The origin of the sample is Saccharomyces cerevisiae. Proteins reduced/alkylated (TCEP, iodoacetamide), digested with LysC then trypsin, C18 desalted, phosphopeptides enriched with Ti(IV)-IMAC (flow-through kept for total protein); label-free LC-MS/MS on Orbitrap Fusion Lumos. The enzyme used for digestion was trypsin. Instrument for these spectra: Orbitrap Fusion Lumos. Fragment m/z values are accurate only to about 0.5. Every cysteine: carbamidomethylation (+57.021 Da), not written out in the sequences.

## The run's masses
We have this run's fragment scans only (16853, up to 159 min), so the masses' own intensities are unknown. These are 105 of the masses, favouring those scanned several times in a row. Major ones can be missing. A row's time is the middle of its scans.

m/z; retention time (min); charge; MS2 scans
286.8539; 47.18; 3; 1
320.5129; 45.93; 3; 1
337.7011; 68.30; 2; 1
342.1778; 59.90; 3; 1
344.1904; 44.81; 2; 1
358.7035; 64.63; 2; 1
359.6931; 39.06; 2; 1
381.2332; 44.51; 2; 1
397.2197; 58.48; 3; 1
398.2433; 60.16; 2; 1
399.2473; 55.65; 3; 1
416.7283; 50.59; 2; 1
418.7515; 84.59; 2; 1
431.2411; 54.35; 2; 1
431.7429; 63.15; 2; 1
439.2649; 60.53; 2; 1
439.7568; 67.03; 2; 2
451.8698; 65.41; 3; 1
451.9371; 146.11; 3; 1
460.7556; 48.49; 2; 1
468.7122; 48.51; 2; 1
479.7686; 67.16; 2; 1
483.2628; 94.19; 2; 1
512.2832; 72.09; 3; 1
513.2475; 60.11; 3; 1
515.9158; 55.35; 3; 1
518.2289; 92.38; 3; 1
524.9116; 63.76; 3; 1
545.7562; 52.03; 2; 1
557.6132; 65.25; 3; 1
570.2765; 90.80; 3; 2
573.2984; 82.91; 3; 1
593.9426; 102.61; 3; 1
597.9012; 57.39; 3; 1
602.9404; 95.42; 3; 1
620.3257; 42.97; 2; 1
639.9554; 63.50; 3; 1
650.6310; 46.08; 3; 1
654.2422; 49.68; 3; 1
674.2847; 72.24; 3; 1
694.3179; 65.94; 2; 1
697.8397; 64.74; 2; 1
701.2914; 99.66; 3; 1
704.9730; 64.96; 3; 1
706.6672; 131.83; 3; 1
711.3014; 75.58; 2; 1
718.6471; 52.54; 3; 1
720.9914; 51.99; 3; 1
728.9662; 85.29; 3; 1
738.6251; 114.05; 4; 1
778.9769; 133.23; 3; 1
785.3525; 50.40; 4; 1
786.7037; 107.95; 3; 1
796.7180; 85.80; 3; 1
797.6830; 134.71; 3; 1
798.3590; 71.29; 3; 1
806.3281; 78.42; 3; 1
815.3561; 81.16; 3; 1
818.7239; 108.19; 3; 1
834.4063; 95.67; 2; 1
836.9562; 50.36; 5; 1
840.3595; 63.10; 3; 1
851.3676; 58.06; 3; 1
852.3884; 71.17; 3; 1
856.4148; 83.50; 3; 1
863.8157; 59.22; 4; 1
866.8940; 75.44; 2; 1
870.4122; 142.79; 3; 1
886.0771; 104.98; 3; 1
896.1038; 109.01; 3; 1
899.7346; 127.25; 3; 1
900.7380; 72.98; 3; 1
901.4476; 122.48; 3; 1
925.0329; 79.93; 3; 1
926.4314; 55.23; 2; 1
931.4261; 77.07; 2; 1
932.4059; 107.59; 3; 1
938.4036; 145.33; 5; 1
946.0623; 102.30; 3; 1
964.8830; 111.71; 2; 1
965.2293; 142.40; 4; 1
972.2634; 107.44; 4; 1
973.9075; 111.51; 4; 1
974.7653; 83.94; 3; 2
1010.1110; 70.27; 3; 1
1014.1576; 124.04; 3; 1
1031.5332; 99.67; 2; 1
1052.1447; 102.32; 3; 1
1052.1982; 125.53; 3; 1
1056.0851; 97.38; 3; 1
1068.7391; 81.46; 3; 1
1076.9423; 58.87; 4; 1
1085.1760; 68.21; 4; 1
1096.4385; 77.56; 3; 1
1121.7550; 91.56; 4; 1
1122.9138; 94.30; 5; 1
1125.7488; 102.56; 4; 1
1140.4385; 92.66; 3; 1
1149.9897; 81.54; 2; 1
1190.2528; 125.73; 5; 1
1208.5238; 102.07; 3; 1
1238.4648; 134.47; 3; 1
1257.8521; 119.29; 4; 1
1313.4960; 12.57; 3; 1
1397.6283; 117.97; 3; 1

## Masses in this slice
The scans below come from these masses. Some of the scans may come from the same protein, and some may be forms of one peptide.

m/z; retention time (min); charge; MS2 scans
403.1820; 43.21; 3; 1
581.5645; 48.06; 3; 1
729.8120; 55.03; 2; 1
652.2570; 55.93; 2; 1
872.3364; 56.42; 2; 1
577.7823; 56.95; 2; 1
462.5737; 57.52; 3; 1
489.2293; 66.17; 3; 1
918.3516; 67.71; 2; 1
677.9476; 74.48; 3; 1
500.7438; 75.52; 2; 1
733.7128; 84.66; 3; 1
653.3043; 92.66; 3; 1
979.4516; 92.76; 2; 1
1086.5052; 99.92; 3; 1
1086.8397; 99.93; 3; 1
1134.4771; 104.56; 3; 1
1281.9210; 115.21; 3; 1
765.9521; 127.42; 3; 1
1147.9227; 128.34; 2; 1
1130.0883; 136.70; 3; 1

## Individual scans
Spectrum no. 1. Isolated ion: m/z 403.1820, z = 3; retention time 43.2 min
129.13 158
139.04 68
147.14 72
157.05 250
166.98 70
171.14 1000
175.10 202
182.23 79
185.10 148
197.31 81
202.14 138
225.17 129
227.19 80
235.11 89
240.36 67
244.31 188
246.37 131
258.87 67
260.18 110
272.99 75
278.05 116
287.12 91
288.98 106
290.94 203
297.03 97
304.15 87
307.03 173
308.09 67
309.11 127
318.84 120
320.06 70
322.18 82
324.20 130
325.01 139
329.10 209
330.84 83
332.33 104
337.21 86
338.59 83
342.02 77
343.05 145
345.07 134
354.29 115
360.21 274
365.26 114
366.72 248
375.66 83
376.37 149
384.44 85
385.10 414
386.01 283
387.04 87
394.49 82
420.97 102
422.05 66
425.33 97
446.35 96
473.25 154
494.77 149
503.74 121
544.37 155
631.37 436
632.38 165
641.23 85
Top candidate: SNS[Phospho]AHSALNAR (good, 85%) / SNSAHS[Phospho]ALNAR (speculative, 5%) / S[Phospho]NSAHSALNAR (speculative, 5%)
The site of the modification is ambiguous.
From: Eisosome protein SEG1 (SEG1, Q04279)
Annotation, taking the likeliest candidate: 175.10 (y1); 185.10 (b2-NH3 or b3++); 202.14 (b2); 240.36 (b5-H3PO4++); 360.21 (y3); 385.10 (y7++); 473.25 (y4); 503.74 (y9++); 544.37 (y5); 631.37 (y6); 632.38 (y6 iso1)

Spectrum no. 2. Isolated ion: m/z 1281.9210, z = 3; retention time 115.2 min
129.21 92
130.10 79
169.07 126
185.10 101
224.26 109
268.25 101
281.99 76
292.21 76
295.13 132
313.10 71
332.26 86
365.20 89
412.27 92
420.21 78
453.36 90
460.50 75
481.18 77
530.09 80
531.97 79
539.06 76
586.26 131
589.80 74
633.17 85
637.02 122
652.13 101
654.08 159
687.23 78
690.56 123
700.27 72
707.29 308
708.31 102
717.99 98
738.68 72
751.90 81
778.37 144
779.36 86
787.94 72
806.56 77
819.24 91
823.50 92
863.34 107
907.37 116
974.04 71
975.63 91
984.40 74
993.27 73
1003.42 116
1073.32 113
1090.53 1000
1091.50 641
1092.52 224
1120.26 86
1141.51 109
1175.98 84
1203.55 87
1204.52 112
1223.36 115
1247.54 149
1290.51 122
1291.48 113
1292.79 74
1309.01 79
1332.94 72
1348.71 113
Top candidate: WTNDHPSSPSQYQYPSQPALS[Phospho]TSIPSQAPSFSNR via the M+1 peak (speculative, 25%) / WTNDHPSSPSQYQYPSQPALST[Phospho]SIPSQAPSFSNR via the M+1 peak (speculative, 20%) / WTNDHPSS[Phospho]PSQYQYPSQPALSTSIPSQAPSFSNR via the M+1 peak (speculative, 15%) / WTNDHPSSPSQYQYPS[Phospho]QPALSTSIPSQAPSFSNR via the M+1 peak (speculative, 5%)
The site of the modification is ambiguous.
From: Vacuolar amino acid transporter 3 (AVT3, P36062), if the peptide is right
Annotation, taking the likeliest candidate: 654.08 (b5); 707.29 (y6); 708.31 (y6 iso1); 778.37 (y7); 779.36 (y7 iso1); 907.37 (b8-H2O); 984.40 (y18++); 1090.53 (y10); 1091.50 (y10 iso1); 1203.55 (y11); 1290.51 (y12); 1291.48 (y12 iso1)

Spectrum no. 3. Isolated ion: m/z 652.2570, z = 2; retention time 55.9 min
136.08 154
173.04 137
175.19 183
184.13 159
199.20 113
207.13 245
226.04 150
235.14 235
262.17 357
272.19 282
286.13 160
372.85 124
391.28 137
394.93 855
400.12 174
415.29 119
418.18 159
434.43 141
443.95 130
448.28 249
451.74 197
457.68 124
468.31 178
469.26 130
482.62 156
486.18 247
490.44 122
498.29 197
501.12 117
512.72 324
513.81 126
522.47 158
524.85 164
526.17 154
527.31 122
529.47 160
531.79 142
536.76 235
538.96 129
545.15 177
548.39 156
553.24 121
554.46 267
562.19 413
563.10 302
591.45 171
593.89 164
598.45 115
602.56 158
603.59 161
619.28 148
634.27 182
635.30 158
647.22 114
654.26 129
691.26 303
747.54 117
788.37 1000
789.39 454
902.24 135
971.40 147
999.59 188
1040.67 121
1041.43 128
Top candidate: FSS[Phospho]NPENGESR (good, 95%)
From: Eisosome protein SEG1 (SEG1, Q04279)
Annotation: 175.19 (y1); 207.13 (a2); 235.14 (b2); 262.17 (y2); 391.28 (y3); 394.93 (y7++); 418.18 (b4-H3PO4); 448.28 (y4); 451.74 (y8++); 498.29 (b4-H2O); 562.19 (y5); 691.26 (y6); 788.37 (y7); 789.39 (y7 iso1); 902.24 (y8); 971.40 (y9-H3PO4)

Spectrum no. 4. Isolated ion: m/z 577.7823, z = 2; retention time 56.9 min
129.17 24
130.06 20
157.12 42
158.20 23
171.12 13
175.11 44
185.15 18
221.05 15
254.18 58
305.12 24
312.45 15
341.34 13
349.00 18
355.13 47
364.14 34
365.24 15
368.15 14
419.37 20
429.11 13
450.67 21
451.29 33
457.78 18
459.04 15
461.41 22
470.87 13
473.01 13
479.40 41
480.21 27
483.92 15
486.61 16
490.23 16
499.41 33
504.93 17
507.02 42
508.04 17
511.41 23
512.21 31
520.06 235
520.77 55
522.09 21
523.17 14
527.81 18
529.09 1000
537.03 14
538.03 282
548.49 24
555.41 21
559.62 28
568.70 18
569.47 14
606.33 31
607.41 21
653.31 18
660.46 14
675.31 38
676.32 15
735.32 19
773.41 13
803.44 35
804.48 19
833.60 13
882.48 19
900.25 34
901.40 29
Top candidate: no confident match

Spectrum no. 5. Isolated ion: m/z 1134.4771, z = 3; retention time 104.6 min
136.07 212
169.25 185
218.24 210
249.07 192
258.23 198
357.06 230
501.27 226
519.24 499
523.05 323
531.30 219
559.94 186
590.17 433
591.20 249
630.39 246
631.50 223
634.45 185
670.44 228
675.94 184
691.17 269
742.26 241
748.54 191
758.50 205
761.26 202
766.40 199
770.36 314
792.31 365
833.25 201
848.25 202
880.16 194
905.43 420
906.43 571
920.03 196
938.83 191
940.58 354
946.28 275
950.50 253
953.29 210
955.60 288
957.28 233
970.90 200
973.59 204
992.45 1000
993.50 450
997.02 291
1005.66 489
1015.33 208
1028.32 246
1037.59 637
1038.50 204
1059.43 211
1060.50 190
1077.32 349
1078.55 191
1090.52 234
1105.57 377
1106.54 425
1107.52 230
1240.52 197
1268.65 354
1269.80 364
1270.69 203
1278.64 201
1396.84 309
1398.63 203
Top candidate: SSGSSNHDSSMYSDNS[Phospho]PANGAYLSLTTAENTR (fair, 70%) / SSGSSNHDSSMYS[Phospho]DNSPANGAYLSLTTAENTR (speculative, 10%)
The site of the modification is ambiguous.
From: Eisosome protein SEG1 (SEG1, Q04279), if the peptide is right
Annotation, taking the likeliest candidate: 136.07 (imm Y); 501.27 (y4-H2O); 519.24 (y4); 590.17 (y5); 670.44 (y12++); 691.17 (y6); 792.31 (y7); 905.43 (y8); 946.28 (b10 or b18++); 992.45 (y9); 993.50 (y9 iso1); 1077.32 (b11); 1105.57 (y10); 1268.65 (y11); 1396.84 (y13)

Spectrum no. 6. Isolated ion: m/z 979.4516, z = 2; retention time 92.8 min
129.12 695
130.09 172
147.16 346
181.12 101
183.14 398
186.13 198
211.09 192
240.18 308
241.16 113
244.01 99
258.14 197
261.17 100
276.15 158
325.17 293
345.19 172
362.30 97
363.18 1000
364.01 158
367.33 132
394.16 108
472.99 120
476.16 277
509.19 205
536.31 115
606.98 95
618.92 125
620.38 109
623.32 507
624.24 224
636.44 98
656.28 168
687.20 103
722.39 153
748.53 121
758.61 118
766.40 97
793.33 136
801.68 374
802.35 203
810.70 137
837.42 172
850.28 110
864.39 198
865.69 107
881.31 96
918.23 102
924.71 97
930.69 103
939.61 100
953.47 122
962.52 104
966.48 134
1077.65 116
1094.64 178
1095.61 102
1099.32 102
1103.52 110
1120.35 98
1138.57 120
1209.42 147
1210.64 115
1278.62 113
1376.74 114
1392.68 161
Top candidate: EKPLNS[Phospho]DQEDVFISEK (firm, 98%)
From: Eisosome protein SEG1 (SEG1, Q04279)
Annotation: 129.12 (y1-H2O); 147.16 (y1); 240.18 (b2-H2O); 258.14 (b2); 276.15 (y2); 345.19 (y3-H2O); 363.18 (y3); 364.01 (y3 iso1); 476.16 (y4); 618.92 (b10++); 623.32 (y5); 624.24 (y5 iso1); 722.39 (y6); 766.40 (b7-H3PO4); 802.35 (y13++ or y14-H3PO4++); 837.42 (y7); 864.39 (b7); 930.69 (precursor-H3PO4++); 966.48 (y8); 1094.64 (y9); 1095.61 (y9 iso1); 1103.52 (b9-H2O); 1138.57 (b10-H3PO4); 1209.42 (y10); 1278.62 (y11-H3PO4); 1392.68 (y12-H3PO4)

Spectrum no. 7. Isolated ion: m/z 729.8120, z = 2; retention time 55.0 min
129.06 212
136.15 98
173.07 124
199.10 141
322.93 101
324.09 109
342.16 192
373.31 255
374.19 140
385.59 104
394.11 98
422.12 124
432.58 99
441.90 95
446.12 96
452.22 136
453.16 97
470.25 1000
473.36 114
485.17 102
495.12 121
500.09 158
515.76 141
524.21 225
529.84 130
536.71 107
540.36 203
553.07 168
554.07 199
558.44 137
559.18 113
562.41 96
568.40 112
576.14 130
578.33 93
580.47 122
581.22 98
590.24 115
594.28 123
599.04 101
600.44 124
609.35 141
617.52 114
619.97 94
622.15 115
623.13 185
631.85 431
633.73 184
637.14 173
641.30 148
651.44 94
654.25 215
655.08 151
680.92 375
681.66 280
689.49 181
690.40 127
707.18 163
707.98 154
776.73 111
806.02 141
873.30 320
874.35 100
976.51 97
Top candidate: S[Phospho]IRSNS[Phospho]PSPPEK (tentative, 50%) / SIRS[Phospho]NS[Phospho]PSPPEK (speculative, 20%)
The site of the modification is ambiguous.
From: Eisosome protein SEG1 (SEG1, Q04279), if the peptide is right
Annotation, taking the likeliest candidate: 129.06 (y1-H2O); 373.31 (y3); 470.25 (y4); 524.21 (b4); 540.36 (b5-H3PO4); 654.25 (y6); 680.92 (precursor-H3PO4++); 707.18 (b6-H3PO4)

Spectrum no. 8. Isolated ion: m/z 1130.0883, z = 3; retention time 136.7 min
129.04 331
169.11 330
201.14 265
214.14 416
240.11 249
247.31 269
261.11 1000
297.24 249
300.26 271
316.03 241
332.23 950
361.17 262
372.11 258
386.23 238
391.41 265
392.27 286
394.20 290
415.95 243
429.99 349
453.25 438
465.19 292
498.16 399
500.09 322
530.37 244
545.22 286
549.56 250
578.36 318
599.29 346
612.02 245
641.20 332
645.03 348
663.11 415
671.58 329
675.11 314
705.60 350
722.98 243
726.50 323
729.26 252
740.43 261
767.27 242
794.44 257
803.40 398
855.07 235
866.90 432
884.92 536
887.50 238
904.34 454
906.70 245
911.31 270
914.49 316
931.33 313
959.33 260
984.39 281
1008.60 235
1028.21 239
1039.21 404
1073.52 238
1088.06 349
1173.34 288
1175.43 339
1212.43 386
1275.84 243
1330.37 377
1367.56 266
Top candidate: FM[Oxidation]SAFDEAVYGS[Phospho]DEENDNGS[Phospho]DQEENVAGGK via the M+1 peak (speculative, 20%) / FM[Oxidation]S[Phospho]AFDEAVYGS[Phospho]DEENDNGSDQEENVAGGK via the M+1 peak (speculative, 10%) / FM[Oxidation]S[Phospho]AFDEAVYGSDEENDNGS[Phospho]DQEENVAGGK via the M+1 peak (speculative, 10%) / FM[Oxidation]SAFDEAVY[Phospho]GSDEENDNGS[Phospho]DQEENVAGGK via the M+1 peak (speculative, 5%)
The site of the modification is ambiguous.
From: Ribosomal RNA-processing protein 12 (RRP12, Q12754), if the peptide is right
Annotation, taking the likeliest candidate: 129.04 (y1-H2O); 261.11 (y3); 332.23 (y4); 453.25 (b4); 545.22 (y6); 803.40 (y8); 931.33 (y9); 1039.21 (b19-H3PO4++); 1088.06 (b19++); 1367.56 (y13-NH3)

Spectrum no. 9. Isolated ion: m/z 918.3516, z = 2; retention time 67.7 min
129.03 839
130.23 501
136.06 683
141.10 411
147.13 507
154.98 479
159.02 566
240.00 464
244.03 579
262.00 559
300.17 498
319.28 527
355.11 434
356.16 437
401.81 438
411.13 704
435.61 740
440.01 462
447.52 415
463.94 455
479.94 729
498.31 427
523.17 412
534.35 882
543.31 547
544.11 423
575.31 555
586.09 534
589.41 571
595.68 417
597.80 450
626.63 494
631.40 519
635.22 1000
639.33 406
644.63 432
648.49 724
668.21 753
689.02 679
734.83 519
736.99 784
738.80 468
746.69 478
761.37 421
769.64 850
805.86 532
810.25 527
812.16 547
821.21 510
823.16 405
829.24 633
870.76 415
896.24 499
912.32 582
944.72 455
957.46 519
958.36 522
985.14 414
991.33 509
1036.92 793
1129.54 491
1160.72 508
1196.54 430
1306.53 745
Top candidate: GMGWES[Phospho]DSEQDSKGDK (tentative, 45%) / GMGWESDS[Phospho]EQDSKGDK (tentative, 45%) / GMGWESDSEQDS[Phospho]KGDK (speculative, 5%)
The site of the modification is ambiguous.
From: Pre-mRNA-splicing factor SPP2 (SPP2, Q02521)
Annotation, taking the likeliest candidate: 147.13 (y1); 159.02 (imm W); 262.00 (y2); 319.28 (y3); 534.35 (y5); 738.80 (b14-H3PO4++); 1306.53 (y12-H3PO4)

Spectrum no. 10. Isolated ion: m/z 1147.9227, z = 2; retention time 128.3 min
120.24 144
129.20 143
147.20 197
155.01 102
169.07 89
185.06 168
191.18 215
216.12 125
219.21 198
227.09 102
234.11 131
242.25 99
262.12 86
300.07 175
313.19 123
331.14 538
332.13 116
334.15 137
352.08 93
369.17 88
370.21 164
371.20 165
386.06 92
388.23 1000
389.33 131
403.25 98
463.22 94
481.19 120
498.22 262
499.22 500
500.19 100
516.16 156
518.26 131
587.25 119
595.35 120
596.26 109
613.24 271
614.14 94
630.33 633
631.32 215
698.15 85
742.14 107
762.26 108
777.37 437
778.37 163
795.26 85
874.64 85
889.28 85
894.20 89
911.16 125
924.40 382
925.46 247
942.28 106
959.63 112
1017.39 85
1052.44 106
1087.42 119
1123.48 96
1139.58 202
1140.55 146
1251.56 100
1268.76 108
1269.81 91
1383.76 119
Top candidate: FADS[Phospho]DS[Phospho]EDESQFFNQGPSK (firm, 99%)
From: Eisosome protein SEG1 (SEG1, Q04279)
Annotation: 129.20 (y1-H2O); 147.20 (y1); 191.18 (a2); 216.12 (y2-H2O); 219.21 (b2); 234.11 (y2); 313.19 (y3-H2O); 331.14 (y3); 334.15 (b3); 370.21 (y4-H2O); 371.20 (y4-NH3); 388.23 (y4); 389.33 (y4 iso1); 403.25 (b4-H3PO4); 499.22 (y5-NH3); 500.19 (y5-NH3 iso1); 516.16 (y5); 518.26 (b5-H3PO4); 630.33 (y6); 631.32 (y6 iso1); 777.37 (y7); 778.37 (y7 iso1); 894.20 (b7-H2O); 924.40 (y8); 925.46 (y8 iso1); 1052.44 (y9); 1139.58 (y10); 1140.55 (y10 iso1); 1251.56 (y11-NH3); 1383.76 (y12)

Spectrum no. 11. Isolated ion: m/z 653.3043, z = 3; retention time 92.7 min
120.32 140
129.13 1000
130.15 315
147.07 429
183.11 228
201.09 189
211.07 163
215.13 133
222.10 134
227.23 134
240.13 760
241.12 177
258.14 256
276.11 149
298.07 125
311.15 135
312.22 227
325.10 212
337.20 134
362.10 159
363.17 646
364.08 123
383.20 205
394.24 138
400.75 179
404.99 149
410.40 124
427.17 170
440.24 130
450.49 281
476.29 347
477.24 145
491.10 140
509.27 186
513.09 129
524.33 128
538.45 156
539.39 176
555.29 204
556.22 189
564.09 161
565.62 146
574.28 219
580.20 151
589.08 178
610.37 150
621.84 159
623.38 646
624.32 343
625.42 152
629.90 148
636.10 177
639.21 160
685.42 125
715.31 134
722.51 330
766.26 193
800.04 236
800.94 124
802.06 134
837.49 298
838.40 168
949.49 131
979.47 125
The same neutral mass as scan 6, at another charge and at about the same time. Shared peaks include scan 6's b2, y1, y2, y3, y4, y5, y6 and y7.
Top candidate: EKPLNS[Phospho]DQEDVFISEK (firm, 99%)
From: Eisosome protein SEG1 (SEG1, Q04279)
Annotation: 129.13 (y1-H2O); 147.07 (y1); 240.13 (b2-H2O); 258.14 (b2); 276.11 (y2); 312.22 (y5++); 337.20 (b3-H2O); 363.17 (y3); 364.08 (y3 iso1); 476.29 (y4); 477.24 (y4 iso1); 623.38 (y5); 624.32 (y5 iso1); 722.51 (y6); 837.49 (y7); 838.40 (y7 iso1); 949.49 (y8-NH3)

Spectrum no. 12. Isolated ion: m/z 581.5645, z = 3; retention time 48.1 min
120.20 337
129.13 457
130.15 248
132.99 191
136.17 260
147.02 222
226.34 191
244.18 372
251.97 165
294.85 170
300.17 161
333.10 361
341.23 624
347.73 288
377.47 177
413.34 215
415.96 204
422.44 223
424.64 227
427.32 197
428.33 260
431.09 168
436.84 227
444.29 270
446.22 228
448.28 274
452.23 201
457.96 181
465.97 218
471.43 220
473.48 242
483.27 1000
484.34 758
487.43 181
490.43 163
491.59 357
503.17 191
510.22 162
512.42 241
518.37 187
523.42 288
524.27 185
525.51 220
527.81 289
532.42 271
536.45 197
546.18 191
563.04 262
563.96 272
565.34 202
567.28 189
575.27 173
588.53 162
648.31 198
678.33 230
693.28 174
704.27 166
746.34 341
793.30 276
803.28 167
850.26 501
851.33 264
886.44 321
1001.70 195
Top candidate: NGKDSDEFGDDDDGEK (firm, 99%)
From: Ribosomal RNA-processing protein 12 (RRP12, Q12754)
Annotation: 120.20 (imm F); 129.13 (y1-H2O); 147.02 (y1); 300.17 (b3); 333.10 (y3); 448.28 (y4); 546.18 (y5-NH3); 563.04 (y5); 563.96 (y10++); 648.31 (b12++); 678.33 (y6); 746.34 (b7); 793.30 (y7); 850.26 (y8); 851.33 (y8 iso1)

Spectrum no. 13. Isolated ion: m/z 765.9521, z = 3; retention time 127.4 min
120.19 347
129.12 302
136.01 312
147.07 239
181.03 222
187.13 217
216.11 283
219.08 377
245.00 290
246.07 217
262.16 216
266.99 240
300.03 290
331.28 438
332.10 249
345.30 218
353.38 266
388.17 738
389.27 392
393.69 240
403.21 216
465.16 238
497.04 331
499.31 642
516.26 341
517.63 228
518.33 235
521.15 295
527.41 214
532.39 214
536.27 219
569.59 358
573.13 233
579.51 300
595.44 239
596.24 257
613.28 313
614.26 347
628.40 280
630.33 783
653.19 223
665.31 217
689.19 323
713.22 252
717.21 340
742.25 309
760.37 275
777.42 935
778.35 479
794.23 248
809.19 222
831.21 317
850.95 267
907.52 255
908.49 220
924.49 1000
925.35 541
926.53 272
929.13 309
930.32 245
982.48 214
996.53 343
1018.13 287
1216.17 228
Top candidate: FADS[Phospho]DS[Phospho]EDESQFFNQGPSK via the M+1 peak (tentative, 45%) / FADSDS[Phospho]EDES[Phospho]QFFNQGPSK via the M+1 peak (speculative, 35%) / FADS[Phospho]DSEDES[Phospho]QFFNQGPSK via the M+1 peak (speculative, 20%)
The site of the modification is ambiguous.
From: Eisosome protein SEG1 (SEG1, Q04279)
Annotation, taking the likeliest candidate: 120.19 (imm F); 129.12 (y1-H2O); 147.07 (y1); 216.11 (y2-H2O); 219.08 (b2); 331.28 (y3); 388.17 (y4); 403.21 (b4-H3PO4); 516.26 (y5); 573.13 (b10-H3PO4++); 613.28 (b10-H2O++ or y6-NH3); 630.33 (y6); 777.42 (y7); 778.35 (y7 iso1); 907.52 (y8-NH3); 924.49 (y8); 925.35 (y8 iso1); 982.48 (b17-H3PO4++)

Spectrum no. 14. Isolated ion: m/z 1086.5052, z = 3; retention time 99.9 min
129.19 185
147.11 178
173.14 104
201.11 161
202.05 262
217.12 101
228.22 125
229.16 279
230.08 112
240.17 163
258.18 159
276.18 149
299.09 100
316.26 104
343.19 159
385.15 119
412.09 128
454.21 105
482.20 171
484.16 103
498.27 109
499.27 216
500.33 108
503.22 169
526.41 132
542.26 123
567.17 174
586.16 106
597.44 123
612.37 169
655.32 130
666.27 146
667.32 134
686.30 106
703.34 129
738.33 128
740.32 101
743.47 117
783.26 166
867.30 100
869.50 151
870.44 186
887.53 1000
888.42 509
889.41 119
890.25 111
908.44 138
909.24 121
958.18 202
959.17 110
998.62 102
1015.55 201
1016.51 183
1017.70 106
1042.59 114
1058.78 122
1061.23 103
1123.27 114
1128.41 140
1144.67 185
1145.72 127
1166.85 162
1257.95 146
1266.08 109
Top candidate: LDNSNSS[Phospho]ESETVVNSENNLEKPSSLNIEK (speculative, 25%) / LDNSNSSES[Phospho]ETVVNSENNLEKPSSLNIEK (speculative, 20%) / LDNS[Phospho]NSSESETVVNSENNLEKPSSLNIEK (speculative, 20%) / LDNSNS[Phospho]SESETVVNSENNLEKPSSLNIEK (speculative, 15%)
The site of the modification is ambiguous.
From: Eisosome protein SEG1 (SEG1, Q04279)
Annotation, taking the likeliest candidate: 147.11 (y1); 201.11 (a2); 229.16 (b2); 258.18 (y2-H2O); 276.18 (y2); 343.19 (b3); 503.22 (y4); 703.34 (y6); 869.50 (y8-H2O); 887.53 (y8); 888.42 (y8 iso1); 908.44 (y16++); 958.18 (y17++); 998.62 (y9-NH3 or y18-H2O++); 1015.55 (y9); 1144.67 (y10); 1145.72 (y10 iso1)

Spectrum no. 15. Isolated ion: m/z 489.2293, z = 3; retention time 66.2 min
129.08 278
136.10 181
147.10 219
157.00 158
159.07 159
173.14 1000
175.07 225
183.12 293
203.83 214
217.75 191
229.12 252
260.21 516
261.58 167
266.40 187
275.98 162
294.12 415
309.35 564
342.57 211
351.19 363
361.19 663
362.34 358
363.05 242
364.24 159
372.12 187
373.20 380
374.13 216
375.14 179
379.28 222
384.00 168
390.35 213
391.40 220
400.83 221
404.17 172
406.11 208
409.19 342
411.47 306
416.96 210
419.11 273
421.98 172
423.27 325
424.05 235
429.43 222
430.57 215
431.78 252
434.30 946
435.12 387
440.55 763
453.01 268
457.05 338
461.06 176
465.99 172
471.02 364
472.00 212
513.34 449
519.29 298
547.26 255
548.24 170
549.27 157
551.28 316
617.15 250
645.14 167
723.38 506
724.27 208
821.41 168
Top candidate: RHS[Phospho]AIPLGT[Phospho]PEK (firm, 99%)
From: Eisosome protein SEG1 (SEG1, Q04279)
Annotation: 129.08 (a1 or y1-H2O); 147.10 (y1); 217.75 (b4-H3PO4++); 294.12 (b2); 373.20 (y3); 379.28 (b7-H3PO4++); 411.47 (y7++); 434.30 (b4-H3PO4); 435.12 (b4-H3PO4 iso1); 440.55 (b11+++); 461.06 (b3); 513.34 (y5-H3PO4); 547.26 (b9++ or b5-H3PO4); 645.14 (b5); 821.41 (y7)

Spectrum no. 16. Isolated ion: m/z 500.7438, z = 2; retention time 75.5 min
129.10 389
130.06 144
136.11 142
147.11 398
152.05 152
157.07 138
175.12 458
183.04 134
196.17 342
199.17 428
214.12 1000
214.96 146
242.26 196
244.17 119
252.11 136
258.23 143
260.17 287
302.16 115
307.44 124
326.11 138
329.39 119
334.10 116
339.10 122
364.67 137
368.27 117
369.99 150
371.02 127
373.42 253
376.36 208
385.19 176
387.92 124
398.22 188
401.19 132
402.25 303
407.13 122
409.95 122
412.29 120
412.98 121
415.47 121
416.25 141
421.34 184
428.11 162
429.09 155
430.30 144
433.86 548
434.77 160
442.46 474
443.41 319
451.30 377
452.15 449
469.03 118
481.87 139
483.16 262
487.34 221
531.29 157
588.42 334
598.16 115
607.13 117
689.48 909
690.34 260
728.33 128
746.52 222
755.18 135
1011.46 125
Top candidate: SSGT[Phospho]TGGLLK (tentative, 55%) / SS[Phospho]GTTGGLLK (speculative, 25%) / S[Phospho]SGTTGGLLK (speculative, 15%)
The site of the modification is ambiguous.
From: Vacuolar amino acid transporter 3 (AVT3, P36062)
Annotation, taking the likeliest candidate: 129.10 (y1-H2O); 147.11 (y1 or a2); 157.07 (b2-H2O); 175.12 (b2); 214.12 (b3-H2O); 242.26 (y2-H2O); 244.17 (y5++); 260.17 (y2); 373.42 (y3); 385.19 (y7++ or a4); 412.29 (y4-H2O); 416.25 (b5-H3PO4); 430.30 (y4); 452.15 (precursor-H3PO4++); 487.34 (y5); 588.42 (y6)

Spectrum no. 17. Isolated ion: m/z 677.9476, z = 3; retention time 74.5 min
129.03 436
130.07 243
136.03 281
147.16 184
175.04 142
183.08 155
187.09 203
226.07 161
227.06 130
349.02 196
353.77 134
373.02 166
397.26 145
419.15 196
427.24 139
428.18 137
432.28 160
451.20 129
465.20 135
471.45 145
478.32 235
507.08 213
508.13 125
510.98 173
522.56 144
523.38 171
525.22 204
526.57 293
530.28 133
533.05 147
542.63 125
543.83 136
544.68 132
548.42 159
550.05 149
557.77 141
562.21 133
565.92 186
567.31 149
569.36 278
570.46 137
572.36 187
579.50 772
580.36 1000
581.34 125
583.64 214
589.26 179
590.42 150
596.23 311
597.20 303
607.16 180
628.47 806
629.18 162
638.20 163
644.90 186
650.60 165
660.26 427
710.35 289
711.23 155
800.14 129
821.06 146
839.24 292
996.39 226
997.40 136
Top candidate: KEDINDS[Phospho]PDVEMTESDK (firm, 99%)
From: SAGA complex/NuA4 acetyltransferase complex subunit TRA1 (TRA1, P38811)
Annotation: 129.03 (y1-H2O); 147.16 (y1); 187.09 (b3++); 349.02 (y3); 373.02 (b3); 478.32 (y4); 579.50 (y5); 710.35 (y6); 711.23 (y6 iso1); 839.24 (y7)

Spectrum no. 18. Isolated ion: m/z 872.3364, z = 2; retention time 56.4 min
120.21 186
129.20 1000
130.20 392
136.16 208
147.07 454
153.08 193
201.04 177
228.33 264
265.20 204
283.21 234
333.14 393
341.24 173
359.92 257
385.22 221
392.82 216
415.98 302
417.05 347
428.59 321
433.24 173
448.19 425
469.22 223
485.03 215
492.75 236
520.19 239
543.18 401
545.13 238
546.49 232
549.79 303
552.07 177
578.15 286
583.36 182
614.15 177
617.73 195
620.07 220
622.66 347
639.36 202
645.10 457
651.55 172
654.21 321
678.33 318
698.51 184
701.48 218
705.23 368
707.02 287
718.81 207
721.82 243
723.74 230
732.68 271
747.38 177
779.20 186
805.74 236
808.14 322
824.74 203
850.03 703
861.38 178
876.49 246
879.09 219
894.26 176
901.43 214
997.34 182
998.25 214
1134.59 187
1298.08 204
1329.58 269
Compared with scan 12, this peptide measures about 0.99 Da heavier. The peaks in common include scan 12's y1, y3, y4, y6 and y8.
Top candidate: N[Deamidated]GKDSDEFGDDDDGEK (good, 95%)
From: Ribosomal RNA-processing protein 12 (RRP12, Q12754)
Annotation: 120.21 (imm F); 129.20 (y1-H2O); 147.07 (y1); 283.21 (b3-H2O); 333.14 (y3); 415.98 (b4); 448.19 (y4); 485.03 (b5-H2O); 545.13 (y5-H2O); 678.33 (y6); 747.38 (b7); 850.03 (y8); 894.26 (b8); 997.34 (y9)

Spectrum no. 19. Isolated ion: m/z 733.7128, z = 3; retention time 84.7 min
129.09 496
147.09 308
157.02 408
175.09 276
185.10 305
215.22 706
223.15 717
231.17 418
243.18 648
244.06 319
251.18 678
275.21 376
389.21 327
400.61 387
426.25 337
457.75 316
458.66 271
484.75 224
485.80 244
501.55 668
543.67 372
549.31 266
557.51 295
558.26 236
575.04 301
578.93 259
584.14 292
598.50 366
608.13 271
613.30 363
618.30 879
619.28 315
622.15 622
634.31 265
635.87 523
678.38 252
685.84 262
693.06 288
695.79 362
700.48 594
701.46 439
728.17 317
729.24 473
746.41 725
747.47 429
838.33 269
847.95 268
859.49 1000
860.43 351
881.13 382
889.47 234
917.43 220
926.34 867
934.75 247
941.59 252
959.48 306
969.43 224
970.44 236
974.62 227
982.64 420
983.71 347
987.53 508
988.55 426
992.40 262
Top candidate: HLIRNPS[Phospho]NSLQLQGGDITR (good, 90%) / HLIRNPSNS[Phospho]LQLQGGDITR (speculative, 5%)
The site of the modification is ambiguous.
From: Vacuolar amino acid transporter 3 (AVT3, P36062)
Annotation, taking the likeliest candidate: 175.09 (y1); 223.15 (a2); 251.18 (b2); 389.21 (y3); 457.75 (b8-H3PO4++); 501.55 (b9-H3PO4++); 618.30 (y6); 619.28 (y6 iso1); 622.15 (b11-H3PO4++); 634.31 (b5); 678.38 (b12-H3PO4++); 685.84 (y13-H3PO4++); 746.41 (y7); 747.47 (y7 iso1); 859.49 (y8); 860.43 (y8 iso1); 987.53 (y9)

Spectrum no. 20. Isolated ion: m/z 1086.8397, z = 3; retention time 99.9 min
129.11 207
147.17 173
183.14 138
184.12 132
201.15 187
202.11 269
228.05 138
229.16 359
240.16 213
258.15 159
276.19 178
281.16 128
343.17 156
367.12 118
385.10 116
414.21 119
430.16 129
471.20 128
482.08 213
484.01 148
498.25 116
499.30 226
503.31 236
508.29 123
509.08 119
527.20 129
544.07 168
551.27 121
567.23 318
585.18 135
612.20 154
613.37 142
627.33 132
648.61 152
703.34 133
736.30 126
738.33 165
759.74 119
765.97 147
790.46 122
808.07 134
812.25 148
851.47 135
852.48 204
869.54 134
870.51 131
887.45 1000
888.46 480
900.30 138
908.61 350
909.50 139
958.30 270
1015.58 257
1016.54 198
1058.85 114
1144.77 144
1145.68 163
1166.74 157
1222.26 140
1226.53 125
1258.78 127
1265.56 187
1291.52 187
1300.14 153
Top candidate: LDNSNSS[Phospho]ESETVVNSENNLEKPSSLNIEK via the M+1 peak (speculative, 25%) / LDNSNSSES[Phospho]ETVVNSENNLEKPSSLNIEK via the M+1 peak (speculative, 25%) / LDNSNS[Phospho]SESETVVNSENNLEKPSSLNIEK via the M+1 peak (speculative, 25%) / LDNSNSSESET[Phospho]VVNSENNLEKPSSLNIEK via the M+1 peak (speculative, 15%)
The site of the modification is ambiguous.
From: Eisosome protein SEG1 (SEG1, Q04279)
Annotation, taking the likeliest candidate: 129.11 (y1-H2O); 147.17 (y1); 201.15 (a2); 229.16 (b2); 258.15 (y2-H2O); 276.19 (y2); 343.17 (b3); 430.16 (b4); 503.31 (y4); 527.20 (b5-NH3); 703.34 (y6); 790.46 (y7); 808.07 (y14++); 851.47 (y15++); 869.54 (y8-H2O); 887.45 (y8); 888.46 (y8 iso1); 908.61 (y16++); 958.30 (y17++); 1015.58 (y9); 1016.54 (y9 iso1); 1144.77 (y10)

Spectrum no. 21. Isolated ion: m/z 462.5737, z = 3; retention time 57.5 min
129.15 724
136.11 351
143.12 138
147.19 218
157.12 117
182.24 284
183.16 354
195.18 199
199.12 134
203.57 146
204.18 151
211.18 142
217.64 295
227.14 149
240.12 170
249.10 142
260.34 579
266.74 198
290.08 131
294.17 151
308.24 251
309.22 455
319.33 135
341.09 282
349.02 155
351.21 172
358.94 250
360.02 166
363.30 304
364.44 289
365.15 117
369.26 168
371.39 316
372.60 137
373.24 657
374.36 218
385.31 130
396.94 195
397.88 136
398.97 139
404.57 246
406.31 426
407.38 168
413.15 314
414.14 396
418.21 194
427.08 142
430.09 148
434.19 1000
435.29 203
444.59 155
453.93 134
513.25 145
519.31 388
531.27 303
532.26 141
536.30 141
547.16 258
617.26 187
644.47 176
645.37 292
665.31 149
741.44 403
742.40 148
Compared with scan 15, the neutral mass is about 79.97 Da lighter. Shared peaks include that scan's b2, b5, y1 and y3. Moved by the same mass, divided by the ion's charge: that scan's b11+++ to 414.14, y7 to 741.44, y7++ to 371.39.
Top candidate: RHS[Phospho]AIPLGTPEK (firm, 99%)
From: Eisosome protein SEG1 (SEG1, Q04279)
Annotation: 129.15 (a1 or y1-H2O); 147.19 (y1); 182.24 (b3-H3PO4++); 217.64 (b4-H3PO4++); 294.17 (b2); 371.39 (y7++); 373.24 (y3); 374.36 (y3 iso1); 414.14 (b11+++); 430.09 (precursor-H3PO4+++); 434.19 (b4-H3PO4); 435.29 (b4-H3PO4 iso1); 513.25 (y5-H2O); 531.27 (y5); 644.47 (y6 or b6-H3PO4); 645.37 (b5); 741.44 (y7)

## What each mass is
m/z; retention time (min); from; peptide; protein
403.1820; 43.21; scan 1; SNS[Phospho]AHSALNAR (site uncertain); SEG1
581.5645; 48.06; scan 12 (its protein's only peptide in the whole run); NGKDSDEFGDDDDGEK; RRP12 (rests on one peptide)
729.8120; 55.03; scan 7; S[Phospho]IRSNS[Phospho]PSPPEK (uncertain); SEG1, if the peptide is right
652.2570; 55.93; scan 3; FSS[Phospho]NPENGESR; SEG1
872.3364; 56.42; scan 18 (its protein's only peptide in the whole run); N[Deamidated]GKDSDEFGDDDDGEK; RRP12 (rests on one peptide)
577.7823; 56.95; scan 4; unknown; -
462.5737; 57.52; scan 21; RHS[Phospho]AIPLGTPEK; SEG1
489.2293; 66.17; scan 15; RHS[Phospho]AIPLGT[Phospho]PEK; SEG1
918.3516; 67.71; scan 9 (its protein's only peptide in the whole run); GMGWES[Phospho]DSEQDSKGDK (site uncertain); SPP2 (rests on one peptide)
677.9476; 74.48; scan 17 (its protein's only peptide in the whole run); KEDINDS[Phospho]PDVEMTESDK; TRA1 (rests on one peptide)
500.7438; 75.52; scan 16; SSGT[Phospho]TGGLLK (site uncertain); AVT3
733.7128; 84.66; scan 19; HLIRNPS[Phospho]NSLQLQGGDITR (site uncertain); AVT3
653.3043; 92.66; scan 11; EKPLNS[Phospho]DQEDVFISEK; SEG1
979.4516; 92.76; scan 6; EKPLNS[Phospho]DQEDVFISEK; SEG1
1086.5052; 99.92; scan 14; LDNSNSS[Phospho]ESETVVNSENNLEKPSSLNIEK (site uncertain); SEG1
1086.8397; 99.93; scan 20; LDNSNSS[Phospho]ESETVVNSENNLEKPSSLNIEK via the M+1 peak (site uncertain); SEG1
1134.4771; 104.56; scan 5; SSGSSNHDSSMYSDNS[Phospho]PANGAYLSLTTAENTR (uncertain); SEG1, if the peptide is right
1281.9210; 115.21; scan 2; WTNDHPSSPSQYQYPSQPALS[Phospho]TSIPSQAPSFSNR via the M+1 peak (only a guess); AVT3, if the peptide is right
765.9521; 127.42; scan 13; FADS[Phospho]DS[Phospho]EDESQFFNQGPSK via the M+1 peak (site uncertain); SEG1
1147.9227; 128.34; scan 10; FADS[Phospho]DS[Phospho]EDESQFFNQGPSK; SEG1
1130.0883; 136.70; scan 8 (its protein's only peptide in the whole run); FM[Oxidation]SAFDEAVYGS[Phospho]DEENDNGS[Phospho]DQEENVAGGK via the M+1 peak (only a guess); RRP12, if the peptide is right (rests on one peptide)

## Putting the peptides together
- Scans 1, 3, 6, 10, 11, 13, 14, 15, 20 and 21: 6 peptides of Eisosome protein SEG1 (SEG1, Q04279). These scans cover residues 215-225, 296-324, 347-362, 667-678, 813-831 and 921-931 of its 960 residues. Scans 5 and 7 may belong here too.
- Scans 16 and 19: 2 peptides of Vacuolar amino acid transporter 3 (AVT3, P36062). These scans cover residues 58-67 and 113-131 of its 692 residues. Scan 2 may belong here too.